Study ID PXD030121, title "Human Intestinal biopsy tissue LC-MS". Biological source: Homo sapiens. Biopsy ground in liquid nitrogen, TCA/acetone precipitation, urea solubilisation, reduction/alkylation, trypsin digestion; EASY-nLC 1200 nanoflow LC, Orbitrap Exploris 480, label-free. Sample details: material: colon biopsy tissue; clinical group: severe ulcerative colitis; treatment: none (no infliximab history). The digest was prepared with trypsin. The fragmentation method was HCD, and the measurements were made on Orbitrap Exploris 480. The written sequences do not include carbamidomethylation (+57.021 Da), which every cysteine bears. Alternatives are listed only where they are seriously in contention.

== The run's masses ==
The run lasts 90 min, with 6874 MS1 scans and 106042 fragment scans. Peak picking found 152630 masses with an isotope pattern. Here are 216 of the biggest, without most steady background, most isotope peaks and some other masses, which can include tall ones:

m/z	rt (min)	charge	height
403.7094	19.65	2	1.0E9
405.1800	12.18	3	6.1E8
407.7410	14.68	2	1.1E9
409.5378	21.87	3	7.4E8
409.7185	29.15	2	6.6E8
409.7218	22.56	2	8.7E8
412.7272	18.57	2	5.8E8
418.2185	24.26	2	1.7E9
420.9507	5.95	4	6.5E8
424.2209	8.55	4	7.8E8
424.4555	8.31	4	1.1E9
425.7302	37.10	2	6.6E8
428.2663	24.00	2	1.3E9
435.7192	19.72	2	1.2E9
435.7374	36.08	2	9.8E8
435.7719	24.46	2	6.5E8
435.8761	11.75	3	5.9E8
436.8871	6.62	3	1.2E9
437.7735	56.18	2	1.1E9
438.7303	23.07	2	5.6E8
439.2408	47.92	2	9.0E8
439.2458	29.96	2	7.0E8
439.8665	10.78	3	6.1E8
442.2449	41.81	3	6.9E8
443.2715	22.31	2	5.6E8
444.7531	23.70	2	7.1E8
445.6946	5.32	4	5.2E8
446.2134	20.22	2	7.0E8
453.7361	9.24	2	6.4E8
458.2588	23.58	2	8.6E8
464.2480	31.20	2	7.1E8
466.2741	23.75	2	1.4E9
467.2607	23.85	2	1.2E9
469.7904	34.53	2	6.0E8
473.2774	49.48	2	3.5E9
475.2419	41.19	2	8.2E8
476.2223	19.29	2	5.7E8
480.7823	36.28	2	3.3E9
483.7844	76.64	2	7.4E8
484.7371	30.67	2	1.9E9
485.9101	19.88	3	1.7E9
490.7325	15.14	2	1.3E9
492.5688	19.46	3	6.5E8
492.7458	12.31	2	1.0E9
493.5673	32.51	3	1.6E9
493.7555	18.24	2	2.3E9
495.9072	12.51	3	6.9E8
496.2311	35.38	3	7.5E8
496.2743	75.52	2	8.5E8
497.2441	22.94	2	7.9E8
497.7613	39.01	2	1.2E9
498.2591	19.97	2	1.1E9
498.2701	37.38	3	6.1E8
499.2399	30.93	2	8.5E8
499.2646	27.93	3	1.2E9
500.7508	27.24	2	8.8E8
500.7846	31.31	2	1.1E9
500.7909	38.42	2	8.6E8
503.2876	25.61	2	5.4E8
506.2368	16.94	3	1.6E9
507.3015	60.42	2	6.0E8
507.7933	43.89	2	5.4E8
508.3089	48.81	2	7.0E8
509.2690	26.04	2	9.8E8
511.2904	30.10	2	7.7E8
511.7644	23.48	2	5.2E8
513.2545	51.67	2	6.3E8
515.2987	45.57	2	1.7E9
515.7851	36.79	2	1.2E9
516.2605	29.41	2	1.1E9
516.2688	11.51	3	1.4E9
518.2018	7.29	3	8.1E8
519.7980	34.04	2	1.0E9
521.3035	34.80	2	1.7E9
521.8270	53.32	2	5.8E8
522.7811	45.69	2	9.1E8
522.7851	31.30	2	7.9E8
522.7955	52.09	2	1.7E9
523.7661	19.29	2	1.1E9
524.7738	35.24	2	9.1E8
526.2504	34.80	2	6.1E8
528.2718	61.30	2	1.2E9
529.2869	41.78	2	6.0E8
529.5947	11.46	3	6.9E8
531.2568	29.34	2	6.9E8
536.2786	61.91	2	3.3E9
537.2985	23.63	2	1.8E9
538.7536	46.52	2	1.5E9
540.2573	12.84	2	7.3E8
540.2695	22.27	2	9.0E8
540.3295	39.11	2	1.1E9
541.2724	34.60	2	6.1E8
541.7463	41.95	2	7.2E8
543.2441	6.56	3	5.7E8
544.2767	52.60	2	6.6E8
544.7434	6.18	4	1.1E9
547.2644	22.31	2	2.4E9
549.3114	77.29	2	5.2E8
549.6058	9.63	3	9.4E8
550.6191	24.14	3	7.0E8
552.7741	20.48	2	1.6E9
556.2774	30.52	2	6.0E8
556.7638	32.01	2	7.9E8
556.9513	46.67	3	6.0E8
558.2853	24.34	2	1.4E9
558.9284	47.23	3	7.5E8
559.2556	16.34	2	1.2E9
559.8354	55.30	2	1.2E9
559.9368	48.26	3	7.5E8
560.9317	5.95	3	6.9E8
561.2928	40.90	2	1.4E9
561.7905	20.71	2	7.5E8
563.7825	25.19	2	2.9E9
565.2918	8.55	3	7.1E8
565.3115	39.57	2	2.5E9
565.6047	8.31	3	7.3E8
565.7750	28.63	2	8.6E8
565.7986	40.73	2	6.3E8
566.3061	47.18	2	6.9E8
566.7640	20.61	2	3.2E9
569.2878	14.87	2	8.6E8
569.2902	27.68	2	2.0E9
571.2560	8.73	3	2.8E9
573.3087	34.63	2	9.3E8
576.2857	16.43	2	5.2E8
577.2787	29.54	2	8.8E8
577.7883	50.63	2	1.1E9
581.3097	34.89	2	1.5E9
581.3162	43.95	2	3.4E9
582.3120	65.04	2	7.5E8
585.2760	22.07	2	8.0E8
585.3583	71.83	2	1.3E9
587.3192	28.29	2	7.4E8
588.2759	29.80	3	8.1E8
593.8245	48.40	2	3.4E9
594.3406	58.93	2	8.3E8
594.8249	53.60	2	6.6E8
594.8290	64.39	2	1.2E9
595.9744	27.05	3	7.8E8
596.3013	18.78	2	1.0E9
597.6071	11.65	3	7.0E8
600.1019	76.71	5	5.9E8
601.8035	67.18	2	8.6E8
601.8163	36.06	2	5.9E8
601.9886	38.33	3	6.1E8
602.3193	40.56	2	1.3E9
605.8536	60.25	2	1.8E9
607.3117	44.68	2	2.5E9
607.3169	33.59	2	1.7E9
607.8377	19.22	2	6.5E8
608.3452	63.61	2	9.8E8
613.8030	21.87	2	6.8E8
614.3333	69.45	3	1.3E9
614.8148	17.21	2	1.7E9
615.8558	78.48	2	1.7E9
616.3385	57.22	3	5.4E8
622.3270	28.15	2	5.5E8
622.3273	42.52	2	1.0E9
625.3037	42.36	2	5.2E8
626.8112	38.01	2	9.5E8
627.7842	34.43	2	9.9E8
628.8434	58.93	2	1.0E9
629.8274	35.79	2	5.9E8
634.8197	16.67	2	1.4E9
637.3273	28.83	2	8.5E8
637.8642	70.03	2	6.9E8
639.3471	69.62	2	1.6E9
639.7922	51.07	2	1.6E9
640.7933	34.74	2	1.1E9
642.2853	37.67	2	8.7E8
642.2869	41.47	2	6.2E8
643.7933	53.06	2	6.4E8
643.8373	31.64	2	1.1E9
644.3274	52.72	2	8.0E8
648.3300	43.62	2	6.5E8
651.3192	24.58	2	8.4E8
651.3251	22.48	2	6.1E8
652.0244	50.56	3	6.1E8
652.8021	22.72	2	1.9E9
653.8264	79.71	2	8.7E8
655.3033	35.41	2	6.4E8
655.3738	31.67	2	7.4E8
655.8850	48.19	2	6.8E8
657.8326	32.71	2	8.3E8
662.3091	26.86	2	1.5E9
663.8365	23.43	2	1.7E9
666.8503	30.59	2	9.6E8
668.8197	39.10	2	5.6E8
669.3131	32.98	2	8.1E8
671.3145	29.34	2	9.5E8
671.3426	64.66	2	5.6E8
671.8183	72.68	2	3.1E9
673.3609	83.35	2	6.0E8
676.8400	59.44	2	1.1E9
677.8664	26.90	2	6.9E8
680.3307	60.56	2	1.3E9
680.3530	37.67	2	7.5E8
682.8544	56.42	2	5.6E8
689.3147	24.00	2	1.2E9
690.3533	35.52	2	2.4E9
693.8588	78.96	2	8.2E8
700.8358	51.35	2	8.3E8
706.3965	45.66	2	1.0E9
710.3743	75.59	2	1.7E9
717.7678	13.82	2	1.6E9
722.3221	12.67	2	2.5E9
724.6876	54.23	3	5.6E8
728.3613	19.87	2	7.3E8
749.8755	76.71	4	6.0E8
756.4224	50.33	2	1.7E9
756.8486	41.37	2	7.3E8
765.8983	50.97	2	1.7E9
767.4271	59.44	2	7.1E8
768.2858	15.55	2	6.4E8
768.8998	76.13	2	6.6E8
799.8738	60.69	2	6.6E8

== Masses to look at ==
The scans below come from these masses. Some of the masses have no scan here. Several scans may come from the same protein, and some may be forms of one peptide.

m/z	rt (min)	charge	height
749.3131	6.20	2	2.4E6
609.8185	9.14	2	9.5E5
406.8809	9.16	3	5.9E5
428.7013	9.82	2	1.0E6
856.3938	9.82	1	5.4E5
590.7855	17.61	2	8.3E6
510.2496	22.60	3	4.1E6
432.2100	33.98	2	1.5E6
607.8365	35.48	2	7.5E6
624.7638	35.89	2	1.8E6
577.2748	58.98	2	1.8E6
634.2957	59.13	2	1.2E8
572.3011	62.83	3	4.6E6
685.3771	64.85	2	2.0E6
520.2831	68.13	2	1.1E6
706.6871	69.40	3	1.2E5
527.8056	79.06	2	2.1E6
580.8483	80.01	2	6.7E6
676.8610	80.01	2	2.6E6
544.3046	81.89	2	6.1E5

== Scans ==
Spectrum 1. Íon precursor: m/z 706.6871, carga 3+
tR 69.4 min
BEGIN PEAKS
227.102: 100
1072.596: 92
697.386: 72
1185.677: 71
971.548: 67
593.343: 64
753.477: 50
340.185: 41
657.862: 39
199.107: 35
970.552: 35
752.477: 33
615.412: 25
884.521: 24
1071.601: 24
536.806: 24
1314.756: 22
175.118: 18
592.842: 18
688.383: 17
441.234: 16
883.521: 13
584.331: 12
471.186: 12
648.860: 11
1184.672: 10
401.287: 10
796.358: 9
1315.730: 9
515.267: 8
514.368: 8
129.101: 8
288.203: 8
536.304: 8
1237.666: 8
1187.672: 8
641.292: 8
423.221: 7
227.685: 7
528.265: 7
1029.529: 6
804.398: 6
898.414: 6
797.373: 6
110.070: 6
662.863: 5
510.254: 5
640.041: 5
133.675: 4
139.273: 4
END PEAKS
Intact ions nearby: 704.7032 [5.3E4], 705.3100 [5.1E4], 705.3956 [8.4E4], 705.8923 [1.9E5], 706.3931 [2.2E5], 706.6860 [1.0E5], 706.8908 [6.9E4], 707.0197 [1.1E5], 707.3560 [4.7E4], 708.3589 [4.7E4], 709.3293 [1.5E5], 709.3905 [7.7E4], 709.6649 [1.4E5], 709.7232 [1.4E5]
Annotated peaks: 175.12 (y1 +R), 288.20 (y2 +L), 401.29 (y3 +L), 514.37 (y4 +L), 615.41 (y5 +T), 752.48 (y6 +H), 883.52 (y7 +M), 970.55 (y8 +S), 1071.60 (y9 +T), 536.30 (y9^2), 1184.67 (y10 +L), 592.84 (y10^2), 584.33 (y10-NH3^2), 648.86 (y11-NH3^2), 697.39 (y12-NH3^2), 340.19 (internal PEL), 441.23 (internal PELT), 528.27 (internal PELTS), 110.07 (immonium H)
First choice: TRSSEM[+15.9949]PELTSMHTLLLR
Confidence: leaning, 75%
Other candidates: TRSSEMP[+15.9949]ELTSMHTLLLR [doubtful, 15%]
The peaks do not settle the modification site.
Source protein: Myeloperoxidase (MPO, P05164)

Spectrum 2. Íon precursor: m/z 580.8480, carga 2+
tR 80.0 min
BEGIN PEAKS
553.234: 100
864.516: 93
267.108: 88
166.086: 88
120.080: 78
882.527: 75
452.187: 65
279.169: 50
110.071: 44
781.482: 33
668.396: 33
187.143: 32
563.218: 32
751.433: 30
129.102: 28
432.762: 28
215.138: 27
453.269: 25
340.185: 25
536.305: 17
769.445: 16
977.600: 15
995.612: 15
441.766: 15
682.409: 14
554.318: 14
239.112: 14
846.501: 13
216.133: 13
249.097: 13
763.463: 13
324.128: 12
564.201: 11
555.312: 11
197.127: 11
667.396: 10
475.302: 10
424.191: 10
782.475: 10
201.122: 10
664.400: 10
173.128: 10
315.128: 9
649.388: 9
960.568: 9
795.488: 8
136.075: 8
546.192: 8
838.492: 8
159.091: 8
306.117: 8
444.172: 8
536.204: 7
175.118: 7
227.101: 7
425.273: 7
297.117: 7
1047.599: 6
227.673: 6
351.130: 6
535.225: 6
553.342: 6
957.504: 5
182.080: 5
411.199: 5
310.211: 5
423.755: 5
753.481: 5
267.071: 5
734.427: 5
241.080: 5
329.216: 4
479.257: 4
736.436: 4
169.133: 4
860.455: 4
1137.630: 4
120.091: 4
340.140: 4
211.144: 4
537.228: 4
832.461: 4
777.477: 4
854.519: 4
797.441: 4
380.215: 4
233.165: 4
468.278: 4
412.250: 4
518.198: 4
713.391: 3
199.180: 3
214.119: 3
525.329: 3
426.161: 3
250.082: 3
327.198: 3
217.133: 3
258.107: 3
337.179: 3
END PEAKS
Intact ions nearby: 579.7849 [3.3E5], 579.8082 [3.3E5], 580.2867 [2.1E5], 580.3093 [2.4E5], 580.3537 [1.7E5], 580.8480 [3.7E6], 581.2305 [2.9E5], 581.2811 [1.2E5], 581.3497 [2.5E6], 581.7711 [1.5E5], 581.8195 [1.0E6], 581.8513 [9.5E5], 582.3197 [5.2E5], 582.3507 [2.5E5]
Annotated peaks: 166.09 (y1 +F), 279.17 (y2 +L), 380.22 (y3 +T), 960.57 (y8), 1047.60 (y9 +S), 201.12 (b2 +LS), 329.22 (b3 +K), 555.31 (b5 +PE), 668.40 (b6 +L), 781.48 (b7 +L), 882.53 (b8 +T), 441.77 (b8^2), 995.61 (b9 +L), 763.46 (b7-H2O), 864.52 (b8-H2O), 432.76 (b8-H2O^2), 977.60 (b9-H2O), 173.13 (a2), 753.48 (a7), 340.19 (internal PEL), 453.27 (internal PELL), 468.28 (internal KPEL), 554.32 (internal PELLT), 667.40 (internal PELLTL), 120.08 (immonium F)
First choice: LSKPELLTLF
Confidence: confident, 99%
Source protein: CTTNBP2 N-terminal-like protein (CTTNBP2NL, Q9P2B4)

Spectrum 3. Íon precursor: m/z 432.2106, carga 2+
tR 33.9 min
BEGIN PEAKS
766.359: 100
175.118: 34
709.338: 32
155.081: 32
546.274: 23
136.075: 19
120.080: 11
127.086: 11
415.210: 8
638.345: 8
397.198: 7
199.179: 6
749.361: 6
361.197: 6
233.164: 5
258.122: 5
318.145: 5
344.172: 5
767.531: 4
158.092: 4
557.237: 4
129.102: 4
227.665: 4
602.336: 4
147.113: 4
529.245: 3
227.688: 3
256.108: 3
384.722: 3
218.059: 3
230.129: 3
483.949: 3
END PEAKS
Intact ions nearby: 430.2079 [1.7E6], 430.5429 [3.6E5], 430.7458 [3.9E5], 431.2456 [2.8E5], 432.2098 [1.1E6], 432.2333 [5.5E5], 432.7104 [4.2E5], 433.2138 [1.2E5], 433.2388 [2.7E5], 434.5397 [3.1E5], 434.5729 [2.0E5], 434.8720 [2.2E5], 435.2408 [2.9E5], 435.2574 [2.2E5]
Annotated peaks: 175.12 (y1 +R), 361.20 (y2 +W), 546.27 (y4 +NA), 709.34 (y5 +Y), 766.36 (y6 +G), 155.08 (b2 +PG), 318.15 (b3 +Y), 158.09 (y1-NH3), 344.17 (y2-NH3), 415.21 (y3-NH3), 529.25 (y4-NH3), 127.09 (a2), 230.13 (internal AW-CO), 258.12 (internal AW), 136.08 (immonium Y)
First choice: PGYNAWR
Confidence: confident, 99%
Source protein: Myeloperoxidase (MPO, P05164) (or a close relative)

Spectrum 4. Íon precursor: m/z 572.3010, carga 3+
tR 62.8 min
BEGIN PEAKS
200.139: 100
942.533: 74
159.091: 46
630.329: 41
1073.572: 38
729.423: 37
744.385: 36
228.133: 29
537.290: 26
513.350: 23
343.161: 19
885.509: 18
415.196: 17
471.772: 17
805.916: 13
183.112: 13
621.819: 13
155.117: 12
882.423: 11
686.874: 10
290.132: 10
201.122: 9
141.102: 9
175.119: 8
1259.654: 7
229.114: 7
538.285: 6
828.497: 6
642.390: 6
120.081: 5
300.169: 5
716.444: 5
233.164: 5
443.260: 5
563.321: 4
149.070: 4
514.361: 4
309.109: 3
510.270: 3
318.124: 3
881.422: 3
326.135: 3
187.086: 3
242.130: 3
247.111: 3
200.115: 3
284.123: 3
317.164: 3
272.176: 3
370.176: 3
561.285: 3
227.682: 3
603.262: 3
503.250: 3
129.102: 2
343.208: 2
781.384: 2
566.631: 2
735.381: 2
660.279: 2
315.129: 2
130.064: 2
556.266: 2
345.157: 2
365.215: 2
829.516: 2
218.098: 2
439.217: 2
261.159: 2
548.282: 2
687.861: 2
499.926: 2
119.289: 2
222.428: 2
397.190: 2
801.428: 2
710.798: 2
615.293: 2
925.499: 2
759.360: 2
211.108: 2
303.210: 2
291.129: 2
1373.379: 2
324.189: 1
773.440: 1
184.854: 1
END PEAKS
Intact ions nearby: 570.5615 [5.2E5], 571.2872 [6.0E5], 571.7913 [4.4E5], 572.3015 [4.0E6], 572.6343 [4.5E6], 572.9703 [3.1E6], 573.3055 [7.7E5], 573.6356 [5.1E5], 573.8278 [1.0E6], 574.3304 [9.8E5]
Annotated peaks: 175.12 (y1 +R), 303.21 (y2 +K), 513.35 (y4 +PL), 642.39 (y5 +E), 729.42 (y6 +S), 365.22 (y6^2), 828.50 (y7 +V), 885.51 (y8 +G), 443.26 (y8^2), 942.53 (y9 +G), 471.77 (y9^2), 1073.57 (y10 +M), 537.29 (y10^2), 1259.65 (y11 +W), 630.33 (y11^2), 686.87 (y12^2 +I), 744.39 (y13^2 +D), 228.13 (b2 +NI), 343.16 (b3 +D), 925.50 (y9-NH3), 621.82 (y11-NH3^2), 735.38 (y13-H2O^2), 211.11 (b2-NH3), 326.14 (b3-NH3), 439.22 (b4-NH3), 200.14 (a2), 566.63 (parent-NH3^3), 272.18 (internal IW-CO), 290.13 (internal WM-CO), 300.17 (internal IW), 318.12 (internal WM), 345.16 (internal MGGV), 415.20 (internal DIW), 159.09 (immonium W)
First choice: NIDIWMGGVSEPLKR
Confidence: confident, 99%
Source protein: Myeloperoxidase (MPO, P05164)

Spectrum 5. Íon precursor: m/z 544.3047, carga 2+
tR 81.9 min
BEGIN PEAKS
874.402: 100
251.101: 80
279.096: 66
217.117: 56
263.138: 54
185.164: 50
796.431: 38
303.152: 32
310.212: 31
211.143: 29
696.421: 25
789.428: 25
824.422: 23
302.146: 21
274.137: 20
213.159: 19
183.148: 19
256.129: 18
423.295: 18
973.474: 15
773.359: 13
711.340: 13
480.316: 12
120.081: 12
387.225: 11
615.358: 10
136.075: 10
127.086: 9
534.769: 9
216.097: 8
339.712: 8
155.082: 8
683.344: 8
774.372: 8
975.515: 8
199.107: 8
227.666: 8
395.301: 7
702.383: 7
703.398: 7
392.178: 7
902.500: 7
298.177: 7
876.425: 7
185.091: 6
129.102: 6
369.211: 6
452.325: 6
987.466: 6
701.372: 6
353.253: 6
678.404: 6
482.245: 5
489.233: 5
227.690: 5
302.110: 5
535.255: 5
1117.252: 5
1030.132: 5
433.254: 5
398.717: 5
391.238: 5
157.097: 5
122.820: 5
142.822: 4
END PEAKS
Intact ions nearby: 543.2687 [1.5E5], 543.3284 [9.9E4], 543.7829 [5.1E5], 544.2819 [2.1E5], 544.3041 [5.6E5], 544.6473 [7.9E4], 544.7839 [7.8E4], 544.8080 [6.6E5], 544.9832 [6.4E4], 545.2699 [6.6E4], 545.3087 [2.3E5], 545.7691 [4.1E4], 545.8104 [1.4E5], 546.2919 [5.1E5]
Annotated peaks: 217.12 (y2 +PT), 274.14 (y3 +G), 387.23 (y4 +L), 696.42 (y7 +PLV), 279.10 (b2 +DY), 392.18 (b3 +L), 489.23 (b4 +P), 701.37 (b6 +LV), 199.11 (y2-H2O), 256.13 (y3-H2O), 369.21 (y4-H2O), 678.40 (y7-H2O), 251.10 (a2), 310.21 (internal PLV), 423.30 (internal LPLV), 480.32 (internal PLVLG), 136.08 (immonium Y)
First choice: DYLPLVLGPT
Confidence: confident, 99%
Source protein: Myeloperoxidase (MPO, P05164)

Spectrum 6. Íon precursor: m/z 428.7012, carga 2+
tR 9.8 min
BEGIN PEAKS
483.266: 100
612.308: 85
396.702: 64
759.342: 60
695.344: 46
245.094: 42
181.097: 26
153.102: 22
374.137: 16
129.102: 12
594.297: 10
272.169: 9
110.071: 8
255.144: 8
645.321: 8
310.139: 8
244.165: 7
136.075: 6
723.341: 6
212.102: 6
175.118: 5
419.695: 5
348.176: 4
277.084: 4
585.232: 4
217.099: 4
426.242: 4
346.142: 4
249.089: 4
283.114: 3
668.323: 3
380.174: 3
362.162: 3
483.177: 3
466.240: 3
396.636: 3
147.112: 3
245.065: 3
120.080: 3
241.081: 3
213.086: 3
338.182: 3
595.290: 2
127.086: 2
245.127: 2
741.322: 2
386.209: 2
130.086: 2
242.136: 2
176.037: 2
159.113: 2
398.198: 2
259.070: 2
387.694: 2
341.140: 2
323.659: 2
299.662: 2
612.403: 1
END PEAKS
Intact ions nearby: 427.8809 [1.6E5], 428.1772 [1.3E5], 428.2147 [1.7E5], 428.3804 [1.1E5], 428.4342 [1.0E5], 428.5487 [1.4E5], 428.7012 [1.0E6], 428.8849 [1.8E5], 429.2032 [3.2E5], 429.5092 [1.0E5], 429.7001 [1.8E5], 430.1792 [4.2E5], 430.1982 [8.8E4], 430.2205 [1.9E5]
Annotated peaks: 175.12 (y1 +R), 272.17 (y2 +P), 386.21 (y3 +N), 483.27 (y4 +P), 242.14 (y4^2), 612.31 (y5 +E), 759.34 (y6 +M[+15.9949]), 380.17 (y6^2), 245.09 (b2 +PM[+15.9949]), 374.14 (b3 +E), 585.23 (b5 +PN), 255.14 (y2-NH3), 466.24 (y4-NH3), 594.30 (y5-H2O), 695.34 (y6-CH4SO), 348.18 (y6-CH4SO^2), 181.10 (b2-CH4SO), 310.14 (b3-CH4SO), 217.10 (a2), 346.14 (a3), 396.70 (parent-CH4SO^2), 419.70 (parent-H2O^2), 212.10 (internal PN), 249.09 (internal M[+15.9949]E-CO), 277.08 (internal M[+15.9949]E)
First choice: PM[+15.9949]EPNPR
Confidence: confident, 99%
Source protein: Myeloperoxidase (MPO, P05164)

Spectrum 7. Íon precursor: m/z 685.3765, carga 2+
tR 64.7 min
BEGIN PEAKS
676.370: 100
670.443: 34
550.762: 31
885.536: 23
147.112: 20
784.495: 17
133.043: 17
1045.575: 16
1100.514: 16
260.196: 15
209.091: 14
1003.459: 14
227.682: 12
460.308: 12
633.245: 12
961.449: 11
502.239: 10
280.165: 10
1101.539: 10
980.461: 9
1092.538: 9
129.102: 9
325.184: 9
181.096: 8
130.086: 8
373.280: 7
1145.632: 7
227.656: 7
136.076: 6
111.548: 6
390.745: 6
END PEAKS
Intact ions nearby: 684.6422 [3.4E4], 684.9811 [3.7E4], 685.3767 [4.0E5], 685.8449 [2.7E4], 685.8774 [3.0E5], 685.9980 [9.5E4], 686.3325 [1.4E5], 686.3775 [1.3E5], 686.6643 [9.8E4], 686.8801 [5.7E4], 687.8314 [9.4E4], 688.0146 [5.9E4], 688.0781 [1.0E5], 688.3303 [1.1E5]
Annotated peaks: 147.11 (y1 +K), 260.20 (y2 +L), 373.28 (y3 +I), 460.31 (y4 +S), 670.44 (y6 +PL), 784.50 (y7 +N), 885.54 (y8 +T), 1045.58 (y9 +C), 325.18 (b3 +QPV), 129.10 (y1-H2O), 130.09 (y1-NH3), 209.09 (b2-NH3), 980.46 (b9-NH3), 1092.54 (b10-H2O), 676.37 (parent-H2O^2), 133.04 (immonium C(cam))
First choice: QPVCTNPLSILK
Confidence: confident, 99%
Source protein: CTTNBP2 N-terminal-like protein (CTTNBP2NL, Q9P2B4)

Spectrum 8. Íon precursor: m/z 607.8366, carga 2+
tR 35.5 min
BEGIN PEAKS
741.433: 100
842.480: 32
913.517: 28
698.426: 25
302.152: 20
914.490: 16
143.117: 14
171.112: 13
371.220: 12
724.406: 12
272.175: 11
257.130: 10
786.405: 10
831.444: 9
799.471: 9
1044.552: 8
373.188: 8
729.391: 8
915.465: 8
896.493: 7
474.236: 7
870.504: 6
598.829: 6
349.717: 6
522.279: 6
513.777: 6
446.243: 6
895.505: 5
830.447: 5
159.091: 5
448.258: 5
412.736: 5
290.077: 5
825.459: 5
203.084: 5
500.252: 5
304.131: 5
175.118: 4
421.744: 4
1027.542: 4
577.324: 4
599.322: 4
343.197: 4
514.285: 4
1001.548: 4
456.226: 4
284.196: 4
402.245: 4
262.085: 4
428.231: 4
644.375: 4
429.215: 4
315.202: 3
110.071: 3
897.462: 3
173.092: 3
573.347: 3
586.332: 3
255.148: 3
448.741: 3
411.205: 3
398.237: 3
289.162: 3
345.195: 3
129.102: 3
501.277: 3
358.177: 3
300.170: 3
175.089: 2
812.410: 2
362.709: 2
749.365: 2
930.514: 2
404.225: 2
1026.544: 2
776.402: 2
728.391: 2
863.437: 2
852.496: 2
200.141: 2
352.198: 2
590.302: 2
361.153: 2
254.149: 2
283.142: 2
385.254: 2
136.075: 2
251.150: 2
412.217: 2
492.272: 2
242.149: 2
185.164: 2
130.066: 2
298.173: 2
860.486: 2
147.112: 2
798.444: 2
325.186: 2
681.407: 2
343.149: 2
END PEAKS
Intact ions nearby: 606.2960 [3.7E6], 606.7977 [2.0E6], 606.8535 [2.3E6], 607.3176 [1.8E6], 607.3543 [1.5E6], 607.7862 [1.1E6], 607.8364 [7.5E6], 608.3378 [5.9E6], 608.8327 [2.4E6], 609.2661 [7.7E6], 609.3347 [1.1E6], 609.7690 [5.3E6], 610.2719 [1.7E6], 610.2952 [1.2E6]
Annotated peaks: 175.12 (y1 +R), 289.16 (y2 +N), 402.25 (y3 +L), 573.35 (y4 +K[+43.0058]), 644.38 (y5 +A), 741.43 (y6 +P), 371.22 (y6^2), 842.48 (y7 +T), 421.74 (y7^2), 913.52 (y8 +A), 1044.55 (y9 +M), 171.11 (b2 +GL), 302.15 (b3 +M), 373.19 (b4 +A), 474.24 (b5 +T), 724.41 (y6-NH3), 362.71 (y6-NH3^2), 825.46 (y7-NH3), 412.74 (y7-H2O^2), 895.51 (y8-H2O), 896.49 (y8-NH3), 448.26 (y8-H2O^2), 1026.54 (y9-H2O), 513.78 (y9-H2O^2), 456.23 (b5-H2O), 143.12 (a2), 345.20 (a4), 446.24 (a5), 598.83 (parent-H2O^2), 599.32 (parent-NH3^2), 173.09 (internal AT), 175.09 (internal MA-CO), 203.08 (internal MA), 304.13 (internal MAT)
First choice: GLMATPAK[+43.0058]LNR
Confidence: fairly confident, 90%
Source protein: Myeloperoxidase (MPO, P05164) (or a close relative)

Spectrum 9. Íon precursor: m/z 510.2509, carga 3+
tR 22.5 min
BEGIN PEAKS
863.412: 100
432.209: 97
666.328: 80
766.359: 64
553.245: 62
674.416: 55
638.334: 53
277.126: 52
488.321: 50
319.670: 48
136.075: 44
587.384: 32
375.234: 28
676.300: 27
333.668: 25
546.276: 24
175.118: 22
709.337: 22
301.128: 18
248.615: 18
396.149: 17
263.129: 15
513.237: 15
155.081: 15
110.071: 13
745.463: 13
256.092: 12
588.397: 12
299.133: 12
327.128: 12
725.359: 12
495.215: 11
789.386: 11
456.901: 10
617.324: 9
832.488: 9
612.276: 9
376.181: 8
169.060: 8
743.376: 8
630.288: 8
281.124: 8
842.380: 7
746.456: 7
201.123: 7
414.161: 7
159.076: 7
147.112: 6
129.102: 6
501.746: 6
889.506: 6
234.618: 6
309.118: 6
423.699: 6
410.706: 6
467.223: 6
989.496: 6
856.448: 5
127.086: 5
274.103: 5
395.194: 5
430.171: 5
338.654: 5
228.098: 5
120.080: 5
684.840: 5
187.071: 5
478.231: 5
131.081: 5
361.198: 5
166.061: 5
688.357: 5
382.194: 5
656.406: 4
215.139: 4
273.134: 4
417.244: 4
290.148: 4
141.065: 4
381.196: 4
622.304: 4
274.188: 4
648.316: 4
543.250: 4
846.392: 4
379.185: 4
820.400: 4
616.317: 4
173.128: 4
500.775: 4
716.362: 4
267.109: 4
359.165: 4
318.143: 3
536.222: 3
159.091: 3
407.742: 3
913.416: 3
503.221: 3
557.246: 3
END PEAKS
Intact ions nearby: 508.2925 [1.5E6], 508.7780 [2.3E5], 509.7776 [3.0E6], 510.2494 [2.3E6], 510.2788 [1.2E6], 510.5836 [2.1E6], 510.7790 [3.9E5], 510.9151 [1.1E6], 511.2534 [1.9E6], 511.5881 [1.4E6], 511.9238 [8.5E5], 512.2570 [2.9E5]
Against scan 3, the neutral mass is about 665.32 Da heavier. Shared peaks include that scan's y1, y2, y4, y5 and y6. Shifted by that mass: that scan's b2 to 820.40 (b8 here).
Annotated peaks: 175.12 (y1 +R), 361.20 (y2 +W), 546.28 (y4 +NA), 709.34 (y5 +Y), 766.36 (y6 +G), 863.41 (y7 +P), 432.21 (y7^2), 359.17 (b3 +SRD), 248.62 (b4^2 +H), 553.25 (b5 +G), 277.13 (b5^2), 666.33 (b6 +L), 333.67 (b6^2), 382.19 (b7^2 +P), 820.40 (b8 +G), 410.71 (b8^2), 846.39 (y7-NH3), 423.70 (y7-NH3^2), 536.22 (b5-NH3), 648.32 (b6-H2O), 638.33 (a6), 127.09 (internal PG-CO), 155.08 (internal PG), 318.14 (internal PGY), 503.22 (internal PGYNA), 110.07 (immonium H), 136.08 (immonium Y), 159.09 (immonium W)
First choice: SRDHGLPGYNAWR
Confidence: confident, 99%
Source protein: Myeloperoxidase (MPO, P05164) (or a close relative)
Probably mixed in: EGSASVLTVR (2+), giving 187.07 (b2), 274.10 (b3), 274.19 (y2), 375.23 (y3), 587.38 (y5), 674.42 (y6), 832.49 (y8), 889.51 (y9)

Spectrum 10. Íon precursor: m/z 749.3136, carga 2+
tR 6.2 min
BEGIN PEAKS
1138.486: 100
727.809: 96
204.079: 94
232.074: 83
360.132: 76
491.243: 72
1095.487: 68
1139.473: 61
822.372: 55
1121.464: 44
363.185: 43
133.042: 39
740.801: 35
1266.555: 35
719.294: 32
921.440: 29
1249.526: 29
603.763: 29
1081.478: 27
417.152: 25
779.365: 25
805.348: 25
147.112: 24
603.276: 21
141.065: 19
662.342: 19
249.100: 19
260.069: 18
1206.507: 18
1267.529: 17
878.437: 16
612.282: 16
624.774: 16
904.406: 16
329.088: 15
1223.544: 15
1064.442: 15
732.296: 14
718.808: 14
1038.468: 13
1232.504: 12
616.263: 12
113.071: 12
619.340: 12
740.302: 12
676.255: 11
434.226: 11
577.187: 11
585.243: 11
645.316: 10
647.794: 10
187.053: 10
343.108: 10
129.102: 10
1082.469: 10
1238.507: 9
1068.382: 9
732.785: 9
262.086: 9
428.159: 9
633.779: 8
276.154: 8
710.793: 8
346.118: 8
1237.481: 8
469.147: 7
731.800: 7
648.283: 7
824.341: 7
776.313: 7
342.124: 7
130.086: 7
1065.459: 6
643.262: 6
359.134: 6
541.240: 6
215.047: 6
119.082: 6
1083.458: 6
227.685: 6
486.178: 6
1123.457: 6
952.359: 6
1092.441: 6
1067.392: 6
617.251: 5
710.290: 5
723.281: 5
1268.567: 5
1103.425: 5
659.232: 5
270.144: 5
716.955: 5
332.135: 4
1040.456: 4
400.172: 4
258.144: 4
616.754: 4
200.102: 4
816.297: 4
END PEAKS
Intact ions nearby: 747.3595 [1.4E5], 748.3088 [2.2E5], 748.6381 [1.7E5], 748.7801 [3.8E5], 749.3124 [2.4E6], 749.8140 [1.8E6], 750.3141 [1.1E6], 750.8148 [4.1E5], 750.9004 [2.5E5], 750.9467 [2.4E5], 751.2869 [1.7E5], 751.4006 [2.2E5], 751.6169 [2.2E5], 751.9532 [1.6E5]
Annotated peaks: 147.11 (y1 +K), 276.15 (y2 +E), 363.19 (y3 +S), 434.23 (y4 +A), 491.24 (y5 +G), 662.34 (y6 +K[+43.0058]), 822.37 (y7 +C), 921.44 (y8 +V), 1081.48 (y9 +C), 541.24 (y9^2), 1138.49 (y10 +G), 1266.56 (y11 +Q), 633.78 (y11^2), 232.07 (b2 +CA), 360.13 (b3 +Q), 417.15 (b4 +G), 577.19 (b5 +C), 676.26 (b6 +V), 129.10 (y1-H2O), 130.09 (y1-NH3), 258.14 (y2-H2O), 645.32 (y6-NH3), 805.35 (y7-NH3), 904.41 (y8-NH3), 1064.44 (y9-NH3), 1121.46 (y10-NH3), 1249.53 (y11-NH3), 624.77 (y11-H2O^2), 342.12 (b3-H2O), 343.11 (b3-NH3), 659.23 (b6-NH3), 133.04 (a1), 204.08 (a2), 332.14 (a3), 740.30 (parent-H2O^2), 740.80 (parent-NH3^2), 200.10 (internal AQ), 346.12 (internal QGC)
First choice: CAQGCVCK[+43.0058]GASEK
Confidence: fairly confident, 90%
Source protein: Metallothionein-1E (MT1E, P04732) (or a close relative)

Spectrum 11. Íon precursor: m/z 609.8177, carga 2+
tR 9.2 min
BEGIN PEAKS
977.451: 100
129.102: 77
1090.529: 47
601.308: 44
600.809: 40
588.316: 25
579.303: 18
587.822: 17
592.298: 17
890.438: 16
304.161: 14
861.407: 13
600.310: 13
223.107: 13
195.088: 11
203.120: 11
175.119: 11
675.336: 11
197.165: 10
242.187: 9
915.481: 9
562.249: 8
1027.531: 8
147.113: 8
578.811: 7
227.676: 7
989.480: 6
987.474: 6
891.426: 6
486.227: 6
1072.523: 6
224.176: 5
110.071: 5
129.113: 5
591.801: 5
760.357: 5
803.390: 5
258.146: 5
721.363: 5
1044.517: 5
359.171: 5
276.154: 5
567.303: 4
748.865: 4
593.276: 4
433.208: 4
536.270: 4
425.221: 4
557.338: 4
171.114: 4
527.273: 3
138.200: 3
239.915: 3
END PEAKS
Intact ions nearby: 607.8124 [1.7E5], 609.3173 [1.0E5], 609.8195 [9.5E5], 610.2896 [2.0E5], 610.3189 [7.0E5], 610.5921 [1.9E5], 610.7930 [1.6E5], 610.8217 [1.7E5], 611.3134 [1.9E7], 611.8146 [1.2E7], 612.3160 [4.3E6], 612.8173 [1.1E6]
Annotated peaks: 175.12 (y1 +R), 304.16 (y2 +E), 433.21 (y3 +E), 562.25 (y4 +E), 675.34 (y5 +L), 803.39 (y6 +Q), 890.44 (y7 +S), 977.45 (y8 +S), 1090.53 (y9 +L), 242.19 (b2 +KL), 915.48 (b8), 1044.52 (b9 +E), 1072.52 (y9-H2O), 224.18 (b2-H2O), 527.27 (b5-NH3), 600.81 (parent-H2O^2), 601.31 (parent-NH3^2), 129.11 (immonium R)
First choice: KLSSQLEEER
Confidence: confident, 99%
Source protein: CTTNBP2 N-terminal-like protein (CTTNBP2NL, Q9P2B4)

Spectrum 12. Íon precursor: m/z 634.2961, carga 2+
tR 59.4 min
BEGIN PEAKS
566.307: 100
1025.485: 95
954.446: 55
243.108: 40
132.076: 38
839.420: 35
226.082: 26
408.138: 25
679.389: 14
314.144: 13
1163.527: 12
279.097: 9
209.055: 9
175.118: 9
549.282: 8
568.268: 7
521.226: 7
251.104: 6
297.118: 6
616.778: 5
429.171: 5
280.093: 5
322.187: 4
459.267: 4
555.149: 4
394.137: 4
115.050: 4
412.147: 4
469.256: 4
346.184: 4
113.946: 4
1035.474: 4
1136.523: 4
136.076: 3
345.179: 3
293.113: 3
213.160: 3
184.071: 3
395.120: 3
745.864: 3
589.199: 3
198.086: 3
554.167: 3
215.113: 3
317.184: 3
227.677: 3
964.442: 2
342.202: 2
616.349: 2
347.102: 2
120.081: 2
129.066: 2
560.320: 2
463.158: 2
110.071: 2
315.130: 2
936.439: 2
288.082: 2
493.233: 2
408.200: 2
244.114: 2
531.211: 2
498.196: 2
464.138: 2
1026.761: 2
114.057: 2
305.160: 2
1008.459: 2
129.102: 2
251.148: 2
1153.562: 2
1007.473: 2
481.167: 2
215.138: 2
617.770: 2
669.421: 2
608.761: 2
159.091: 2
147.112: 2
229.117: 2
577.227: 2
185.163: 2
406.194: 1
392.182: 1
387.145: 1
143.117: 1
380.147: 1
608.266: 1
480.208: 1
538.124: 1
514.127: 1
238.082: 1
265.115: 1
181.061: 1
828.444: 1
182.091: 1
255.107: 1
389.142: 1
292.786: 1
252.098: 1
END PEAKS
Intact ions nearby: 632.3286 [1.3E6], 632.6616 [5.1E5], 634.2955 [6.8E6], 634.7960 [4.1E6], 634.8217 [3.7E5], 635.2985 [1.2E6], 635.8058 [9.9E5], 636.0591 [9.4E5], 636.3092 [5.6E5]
Annotated peaks: 175.12 (y1 +R), 322.19 (y2 +F), 469.26 (y3 +F), 566.31 (y4 +P), 679.39 (y5 +I), 839.42 (y6 +C), 954.45 (y7 +D), 1025.49 (y8 +A), 243.11 (b2 +NQ), 314.14 (b3 +A), 429.17 (b4 +D), 589.20 (b5 +C), 305.16 (y2-NH3), 549.28 (y4-NH3), 936.44 (y7-H2O), 1007.47 (y8-H2O), 1008.46 (y8-NH3), 1136.52 (y9-NH3), 568.27 (y9-H2O^2), 226.08 (b2-NH3), 297.12 (b3-NH3), 412.15 (b4-NH3), 215.11 (a2), 315.13 (internal QAD), 347.10 (internal ADC), 120.08 (immonium F)
First choice: NQADCIPFFR
Confidence: confident, 99%
Source protein: Myeloperoxidase (MPO, P05164)

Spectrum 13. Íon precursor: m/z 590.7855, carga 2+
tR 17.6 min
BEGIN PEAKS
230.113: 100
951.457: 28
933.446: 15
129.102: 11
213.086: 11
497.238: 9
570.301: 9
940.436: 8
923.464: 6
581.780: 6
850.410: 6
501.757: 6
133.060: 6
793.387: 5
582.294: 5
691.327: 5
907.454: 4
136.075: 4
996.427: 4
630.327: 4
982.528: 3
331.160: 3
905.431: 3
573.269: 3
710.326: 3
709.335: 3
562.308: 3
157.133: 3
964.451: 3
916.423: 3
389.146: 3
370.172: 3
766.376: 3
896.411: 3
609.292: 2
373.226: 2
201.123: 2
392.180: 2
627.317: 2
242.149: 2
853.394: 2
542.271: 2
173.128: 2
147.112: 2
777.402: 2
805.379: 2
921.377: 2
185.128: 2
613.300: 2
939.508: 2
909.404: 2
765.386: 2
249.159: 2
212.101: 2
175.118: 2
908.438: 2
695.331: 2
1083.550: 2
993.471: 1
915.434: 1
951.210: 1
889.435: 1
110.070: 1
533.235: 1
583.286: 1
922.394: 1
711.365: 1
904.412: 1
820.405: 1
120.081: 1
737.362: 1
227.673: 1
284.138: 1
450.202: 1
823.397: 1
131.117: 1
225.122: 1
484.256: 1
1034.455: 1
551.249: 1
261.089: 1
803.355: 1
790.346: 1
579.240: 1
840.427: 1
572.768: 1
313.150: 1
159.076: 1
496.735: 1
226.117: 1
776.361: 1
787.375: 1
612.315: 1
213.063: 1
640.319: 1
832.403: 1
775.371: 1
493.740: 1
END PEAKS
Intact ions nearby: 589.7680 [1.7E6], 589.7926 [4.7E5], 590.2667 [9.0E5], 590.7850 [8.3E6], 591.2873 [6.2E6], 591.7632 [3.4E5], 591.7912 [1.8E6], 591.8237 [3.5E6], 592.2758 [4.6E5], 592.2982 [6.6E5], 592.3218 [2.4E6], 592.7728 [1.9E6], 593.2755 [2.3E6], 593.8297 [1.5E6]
Annotated peaks: 133.06 (y1 +N), 230.11 (y2 +P), 331.16 (y3 +T), 551.25 (y5 +YG), 373.23 (b3 +KLM), 630.33 (b5 +EQ), 793.39 (b6 +Y), 850.41 (b7 +G), 951.46 (b8 +T), 212.10 (y2-H2O), 213.09 (y2-NH3), 313.15 (y3-H2O), 370.17 (y4-H2O), 533.24 (y5-H2O), 921.38 (y8-H2O), 1034.46 (y9-H2O), 484.26 (b4-H2O), 612.32 (b5-H2O), 613.30 (b5-NH3), 775.37 (b6-H2O), 776.36 (b6-NH3), 832.40 (b7-H2O), 933.45 (b8-H2O), 923.46 (a8), 581.78 (parent-H2O^2), 159.08 (internal GT), 261.09 (internal ME), 389.15 (internal MEQ), 136.08 (immonium Y)
First choice: KLMEQYGTPN
Confidence: confident, 99%
Source protein: Myeloperoxidase (MPO, P05164)

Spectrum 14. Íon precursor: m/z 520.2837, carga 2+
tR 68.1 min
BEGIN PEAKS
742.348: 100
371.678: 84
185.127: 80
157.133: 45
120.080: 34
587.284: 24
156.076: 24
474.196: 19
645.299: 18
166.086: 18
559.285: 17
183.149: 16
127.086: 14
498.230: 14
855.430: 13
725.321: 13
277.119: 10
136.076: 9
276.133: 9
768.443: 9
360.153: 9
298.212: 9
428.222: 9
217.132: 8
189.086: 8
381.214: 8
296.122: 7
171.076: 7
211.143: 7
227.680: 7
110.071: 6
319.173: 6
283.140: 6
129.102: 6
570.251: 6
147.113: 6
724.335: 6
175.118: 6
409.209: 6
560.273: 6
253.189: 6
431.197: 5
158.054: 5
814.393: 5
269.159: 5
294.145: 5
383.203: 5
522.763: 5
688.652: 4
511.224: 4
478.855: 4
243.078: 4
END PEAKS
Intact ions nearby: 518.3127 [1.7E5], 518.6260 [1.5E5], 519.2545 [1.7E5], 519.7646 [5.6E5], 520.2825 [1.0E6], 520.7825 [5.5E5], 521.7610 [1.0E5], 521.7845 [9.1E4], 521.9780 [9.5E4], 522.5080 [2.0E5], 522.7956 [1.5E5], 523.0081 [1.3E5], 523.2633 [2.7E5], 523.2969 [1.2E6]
Annotated peaks: 156.08 (y1 +H), 269.16 (y2 +L), 383.20 (y3 +N), 498.23 (y4 +D), 645.30 (y5 +F), 742.35 (y6 +P), 371.68 (y6^2), 855.43 (y7 +L), 428.22 (y7^2), 185.13 (b2 +AL), 298.21 (b3 +L), 724.34 (y6-H2O), 725.32 (y6-NH3), 157.13 (a2), 183.15 (internal LP-CO), 211.14 (internal LP), 360.15 (internal PFD), 474.20 (internal PFDN), 587.28 (internal PFDNL), 110.07 (immonium H), 120.08 (immonium F)
First choice: ALLPFDNLH
Confidence: fairly confident, 90%
Source protein: Myeloperoxidase (MPO, P05164) (or a close relative)

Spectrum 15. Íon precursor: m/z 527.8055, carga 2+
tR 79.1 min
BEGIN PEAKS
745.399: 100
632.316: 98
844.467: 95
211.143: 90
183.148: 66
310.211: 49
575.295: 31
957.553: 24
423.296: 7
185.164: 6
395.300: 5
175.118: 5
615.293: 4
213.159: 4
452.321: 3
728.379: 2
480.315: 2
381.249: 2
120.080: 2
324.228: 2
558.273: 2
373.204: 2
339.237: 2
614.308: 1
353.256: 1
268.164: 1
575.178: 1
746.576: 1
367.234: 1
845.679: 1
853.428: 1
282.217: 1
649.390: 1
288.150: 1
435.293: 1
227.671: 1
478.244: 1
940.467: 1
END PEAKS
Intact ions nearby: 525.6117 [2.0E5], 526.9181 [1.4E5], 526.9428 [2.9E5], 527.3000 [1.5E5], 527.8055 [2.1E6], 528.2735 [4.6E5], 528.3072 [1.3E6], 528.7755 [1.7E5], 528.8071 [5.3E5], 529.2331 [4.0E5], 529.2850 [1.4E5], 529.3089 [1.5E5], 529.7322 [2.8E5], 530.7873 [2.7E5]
Annotated peaks: 175.12 (y1 +R), 478.24 (y4 +TAM), 575.30 (y5 +P), 288.15 (y5^2), 632.32 (y6 +G), 745.40 (y7 +L), 373.20 (y7^2), 844.47 (y8 +V), 957.55 (y9 +L), 211.14 (b2 +PL), 310.21 (b3 +V), 423.30 (b4 +L), 480.32 (b5 +G), 558.27 (y5-NH3), 614.31 (y6-H2O), 615.29 (y6-NH3), 728.38 (y7-NH3), 183.15 (a2), 282.22 (a3), 395.30 (a4), 452.32 (a5), 185.16 (internal LV-CO), 213.16 (internal LV), 268.16 (internal LGP), 367.23 (internal VLGP)
First choice: PLVLGPTAMR
Confidence: confident, 99%
Source protein: Myeloperoxidase (MPO, P05164)

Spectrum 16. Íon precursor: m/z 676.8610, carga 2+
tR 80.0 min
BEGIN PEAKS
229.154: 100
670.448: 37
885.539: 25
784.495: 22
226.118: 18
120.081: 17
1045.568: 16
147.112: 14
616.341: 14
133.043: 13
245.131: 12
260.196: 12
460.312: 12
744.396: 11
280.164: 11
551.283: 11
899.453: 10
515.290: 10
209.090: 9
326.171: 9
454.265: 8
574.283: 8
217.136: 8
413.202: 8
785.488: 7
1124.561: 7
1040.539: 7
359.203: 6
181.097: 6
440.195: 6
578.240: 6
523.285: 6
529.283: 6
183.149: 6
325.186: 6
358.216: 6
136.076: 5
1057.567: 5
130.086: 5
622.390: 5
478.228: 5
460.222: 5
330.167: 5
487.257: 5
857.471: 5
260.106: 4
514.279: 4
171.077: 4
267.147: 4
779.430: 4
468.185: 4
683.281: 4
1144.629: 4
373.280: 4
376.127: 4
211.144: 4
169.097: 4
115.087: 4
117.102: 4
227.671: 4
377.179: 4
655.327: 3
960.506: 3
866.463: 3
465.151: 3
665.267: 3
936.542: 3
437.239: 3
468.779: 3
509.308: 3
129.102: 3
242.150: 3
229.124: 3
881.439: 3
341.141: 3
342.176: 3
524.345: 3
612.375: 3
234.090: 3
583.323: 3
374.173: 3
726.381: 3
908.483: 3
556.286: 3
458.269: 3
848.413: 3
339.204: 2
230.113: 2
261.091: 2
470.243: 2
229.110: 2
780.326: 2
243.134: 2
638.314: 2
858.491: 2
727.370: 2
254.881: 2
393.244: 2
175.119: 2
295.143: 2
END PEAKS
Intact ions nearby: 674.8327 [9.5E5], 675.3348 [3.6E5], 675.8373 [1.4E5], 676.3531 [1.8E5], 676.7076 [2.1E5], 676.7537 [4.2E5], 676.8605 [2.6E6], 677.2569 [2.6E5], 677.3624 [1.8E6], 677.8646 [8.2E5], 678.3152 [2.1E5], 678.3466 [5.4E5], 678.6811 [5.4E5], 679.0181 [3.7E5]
Compared with scan 7, this peptide measures about 17.03 Da lighter. Recurring here: that scan's y1, y2, y3, y4, y6, y7, y8 and y9.
Annotated peaks: 147.11 (y1 +K), 260.20 (y2 +L), 373.28 (y3 +I), 460.31 (y4 +S), 670.45 (y6 +PL), 784.50 (y7 +N), 885.54 (y8 +T), 1045.57 (y9 +C), 523.29 (y9^2), 1144.63 (y10 +V), 209.09 (b2 +[-17.0265]-QP), 468.19 (b4 +VC), 683.28 (b6 +TN), 780.33 (b7 +P), 129.10 (y1-H2O), 130.09 (y1-NH3), 514.28 (y9-H2O^2), 665.27 (b6-H2O), 181.10 (a2), 280.16 (a3), 440.20 (a4), 325.19 (internal NPL), 376.13 (internal CTN), 524.35 (internal PLSIL), 133.04 (immonium C(cam))
First choice: [-17.0265]-QPVCTNPLSILK
Confidence: confident, 99%
Source protein: CTTNBP2 N-terminal-like protein (CTTNBP2NL, Q9P2B4)

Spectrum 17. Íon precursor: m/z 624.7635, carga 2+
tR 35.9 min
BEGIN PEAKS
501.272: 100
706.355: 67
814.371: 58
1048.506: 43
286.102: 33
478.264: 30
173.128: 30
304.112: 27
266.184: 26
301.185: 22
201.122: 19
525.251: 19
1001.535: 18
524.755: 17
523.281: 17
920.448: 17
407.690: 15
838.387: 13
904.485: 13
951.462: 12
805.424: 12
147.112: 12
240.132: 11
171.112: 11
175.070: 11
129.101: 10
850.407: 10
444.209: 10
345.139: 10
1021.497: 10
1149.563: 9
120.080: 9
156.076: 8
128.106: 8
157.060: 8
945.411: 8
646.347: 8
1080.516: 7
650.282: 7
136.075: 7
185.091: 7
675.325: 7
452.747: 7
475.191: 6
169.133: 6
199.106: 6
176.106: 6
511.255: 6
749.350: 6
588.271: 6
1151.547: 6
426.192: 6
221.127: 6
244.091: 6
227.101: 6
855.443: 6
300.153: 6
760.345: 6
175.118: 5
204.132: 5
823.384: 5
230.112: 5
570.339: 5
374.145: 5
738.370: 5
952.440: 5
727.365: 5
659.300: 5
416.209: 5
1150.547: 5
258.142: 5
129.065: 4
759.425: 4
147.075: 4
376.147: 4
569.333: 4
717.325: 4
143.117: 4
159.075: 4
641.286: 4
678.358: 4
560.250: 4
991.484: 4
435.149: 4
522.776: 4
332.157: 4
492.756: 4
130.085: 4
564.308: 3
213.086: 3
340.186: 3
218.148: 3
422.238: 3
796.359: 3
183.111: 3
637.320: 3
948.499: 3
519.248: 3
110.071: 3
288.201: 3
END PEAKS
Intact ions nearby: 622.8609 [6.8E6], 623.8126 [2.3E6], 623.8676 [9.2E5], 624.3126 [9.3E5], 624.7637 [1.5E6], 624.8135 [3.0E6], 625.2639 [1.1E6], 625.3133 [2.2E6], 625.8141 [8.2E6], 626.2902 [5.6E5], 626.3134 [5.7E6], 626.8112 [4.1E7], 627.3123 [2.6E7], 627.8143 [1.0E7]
Annotated peaks: 156.08 (y1 +H), 374.15 (y3 +SM), 475.19 (y4 +T), 588.27 (y5 +L), 717.33 (y6 +E), 814.37 (y7 +P), 407.69 (y7^2), 945.41 (y8 +M), 175.07 (b2 +SS), 304.11 (b3 +E), 435.15 (b4 +M), 796.36 (y7-H2O), 157.06 (b2-H2O), 286.10 (b3-H2O), 147.08 (a2), 110.07 (immonium H)
First choice: SSEMPELTSMH
Confidence: confident, 99%
Source protein: Myeloperoxidase (MPO, P05164)

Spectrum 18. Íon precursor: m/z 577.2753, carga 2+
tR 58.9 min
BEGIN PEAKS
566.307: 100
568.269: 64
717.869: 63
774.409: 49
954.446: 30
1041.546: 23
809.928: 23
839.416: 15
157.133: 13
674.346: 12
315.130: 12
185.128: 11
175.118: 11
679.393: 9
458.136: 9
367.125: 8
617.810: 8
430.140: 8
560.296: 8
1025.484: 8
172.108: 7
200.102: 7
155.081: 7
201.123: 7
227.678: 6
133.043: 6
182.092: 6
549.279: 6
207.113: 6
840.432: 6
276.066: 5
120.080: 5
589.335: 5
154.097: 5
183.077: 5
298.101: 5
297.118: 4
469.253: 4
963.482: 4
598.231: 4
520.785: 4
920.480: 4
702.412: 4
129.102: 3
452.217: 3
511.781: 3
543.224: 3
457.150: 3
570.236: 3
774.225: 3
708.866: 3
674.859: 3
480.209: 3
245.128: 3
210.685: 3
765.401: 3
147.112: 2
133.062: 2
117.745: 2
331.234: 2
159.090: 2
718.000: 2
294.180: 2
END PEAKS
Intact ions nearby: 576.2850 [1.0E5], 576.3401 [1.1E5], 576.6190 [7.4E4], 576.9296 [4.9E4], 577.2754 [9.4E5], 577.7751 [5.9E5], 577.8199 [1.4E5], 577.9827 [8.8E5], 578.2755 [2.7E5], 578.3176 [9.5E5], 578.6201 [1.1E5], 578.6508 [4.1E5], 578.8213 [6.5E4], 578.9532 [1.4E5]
Against scan 12, this peptide measures about 114.04 Da lighter. The peaks in common include scan 12's y1, y3, y4, y5, y6, y7 and y8. Moved by the same mass: that scan's b3 to 200.10 (b2 here), b4 to 315.13 (b3 here).
Annotated peaks: 175.12 (y1 +R), 469.25 (y3 +FF), 566.31 (y4 +P), 679.39 (y5 +I), 839.42 (y6 +C), 954.45 (y7 +D), 1025.48 (y8 +A), 200.10 (b2 +QA), 315.13 (b3 +D), 549.28 (y4-NH3), 182.09 (b2-H2O), 183.08 (b2-NH3), 297.12 (b3-H2O), 298.10 (b3-NH3), 457.15 (b4-H2O), 458.14 (b4-NH3), 570.24 (b5-H2O), 172.11 (a2), 568.27 (parent-H2O^2), 245.13 (internal PF), 276.07 (internal DC), 120.08 (immonium F), 133.04 (immonium C(cam))
First choice: QADCIPFFR
Confidence: confident, 99%
Source protein: Myeloperoxidase (MPO, P05164)

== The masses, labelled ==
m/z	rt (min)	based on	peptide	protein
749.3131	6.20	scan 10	CAQGCVCK[+43.0058]GASEK	MT1E (or a close relative)
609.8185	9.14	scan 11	KLSSQLEEER	CTTNBP2NL
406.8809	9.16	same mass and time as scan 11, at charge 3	KLSSQLEEER	CTTNBP2NL
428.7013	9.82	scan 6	PM[+15.9949]EPNPR	MPO
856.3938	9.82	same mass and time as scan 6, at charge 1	PM[+15.9949]EPNPR	MPO
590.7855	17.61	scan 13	KLMEQYGTPN	MPO
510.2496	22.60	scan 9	SRDHGLPGYNAWR	MPO (or a close relative)
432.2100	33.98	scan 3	PGYNAWR	MPO (or a close relative)
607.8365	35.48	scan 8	GLMATPAK[+43.0058]LNR	MPO (or a close relative)
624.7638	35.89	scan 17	SSEMPELTSMH	MPO
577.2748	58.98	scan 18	QADCIPFFR	MPO
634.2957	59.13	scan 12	NQADCIPFFR	MPO
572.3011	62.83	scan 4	NIDIWMGGVSEPLKR	MPO
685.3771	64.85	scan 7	QPVCTNPLSILK	CTTNBP2NL
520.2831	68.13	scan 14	ALLPFDNLH	MPO (or a close relative)
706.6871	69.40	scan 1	TRSSEM[+15.9949]PELTSMHTLLLR (site uncertain)	MPO
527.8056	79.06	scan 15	PLVLGPTAMR	MPO
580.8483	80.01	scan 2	LSKPELLTLF	CTTNBP2NL
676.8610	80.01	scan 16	[-17.0265]-QPVCTNPLSILK	CTTNBP2NL
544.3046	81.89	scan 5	DYLPLVLGPT	MPO

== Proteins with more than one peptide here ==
- Scans 1, 3, 4, 5, 6, 8, 9, 12, 13, 14, 15, 17 and 18: 13 peptides of Myeloperoxidase (MPO, P05164). These scans cover residues 305-314, 375-383, 404-421, 461-473, 518-524, 549-559, 591-603 and 629-653 of its 745 residues. 4 of the peptides could also come from a close relative.
- Scans 2, 7, 11 and 16: 3 peptides of CTTNBP2 N-terminal-like protein (CTTNBP2NL, Q9P2B4). These scans cover residues 6-15, 73-84 and 163-172 of its 639 residues.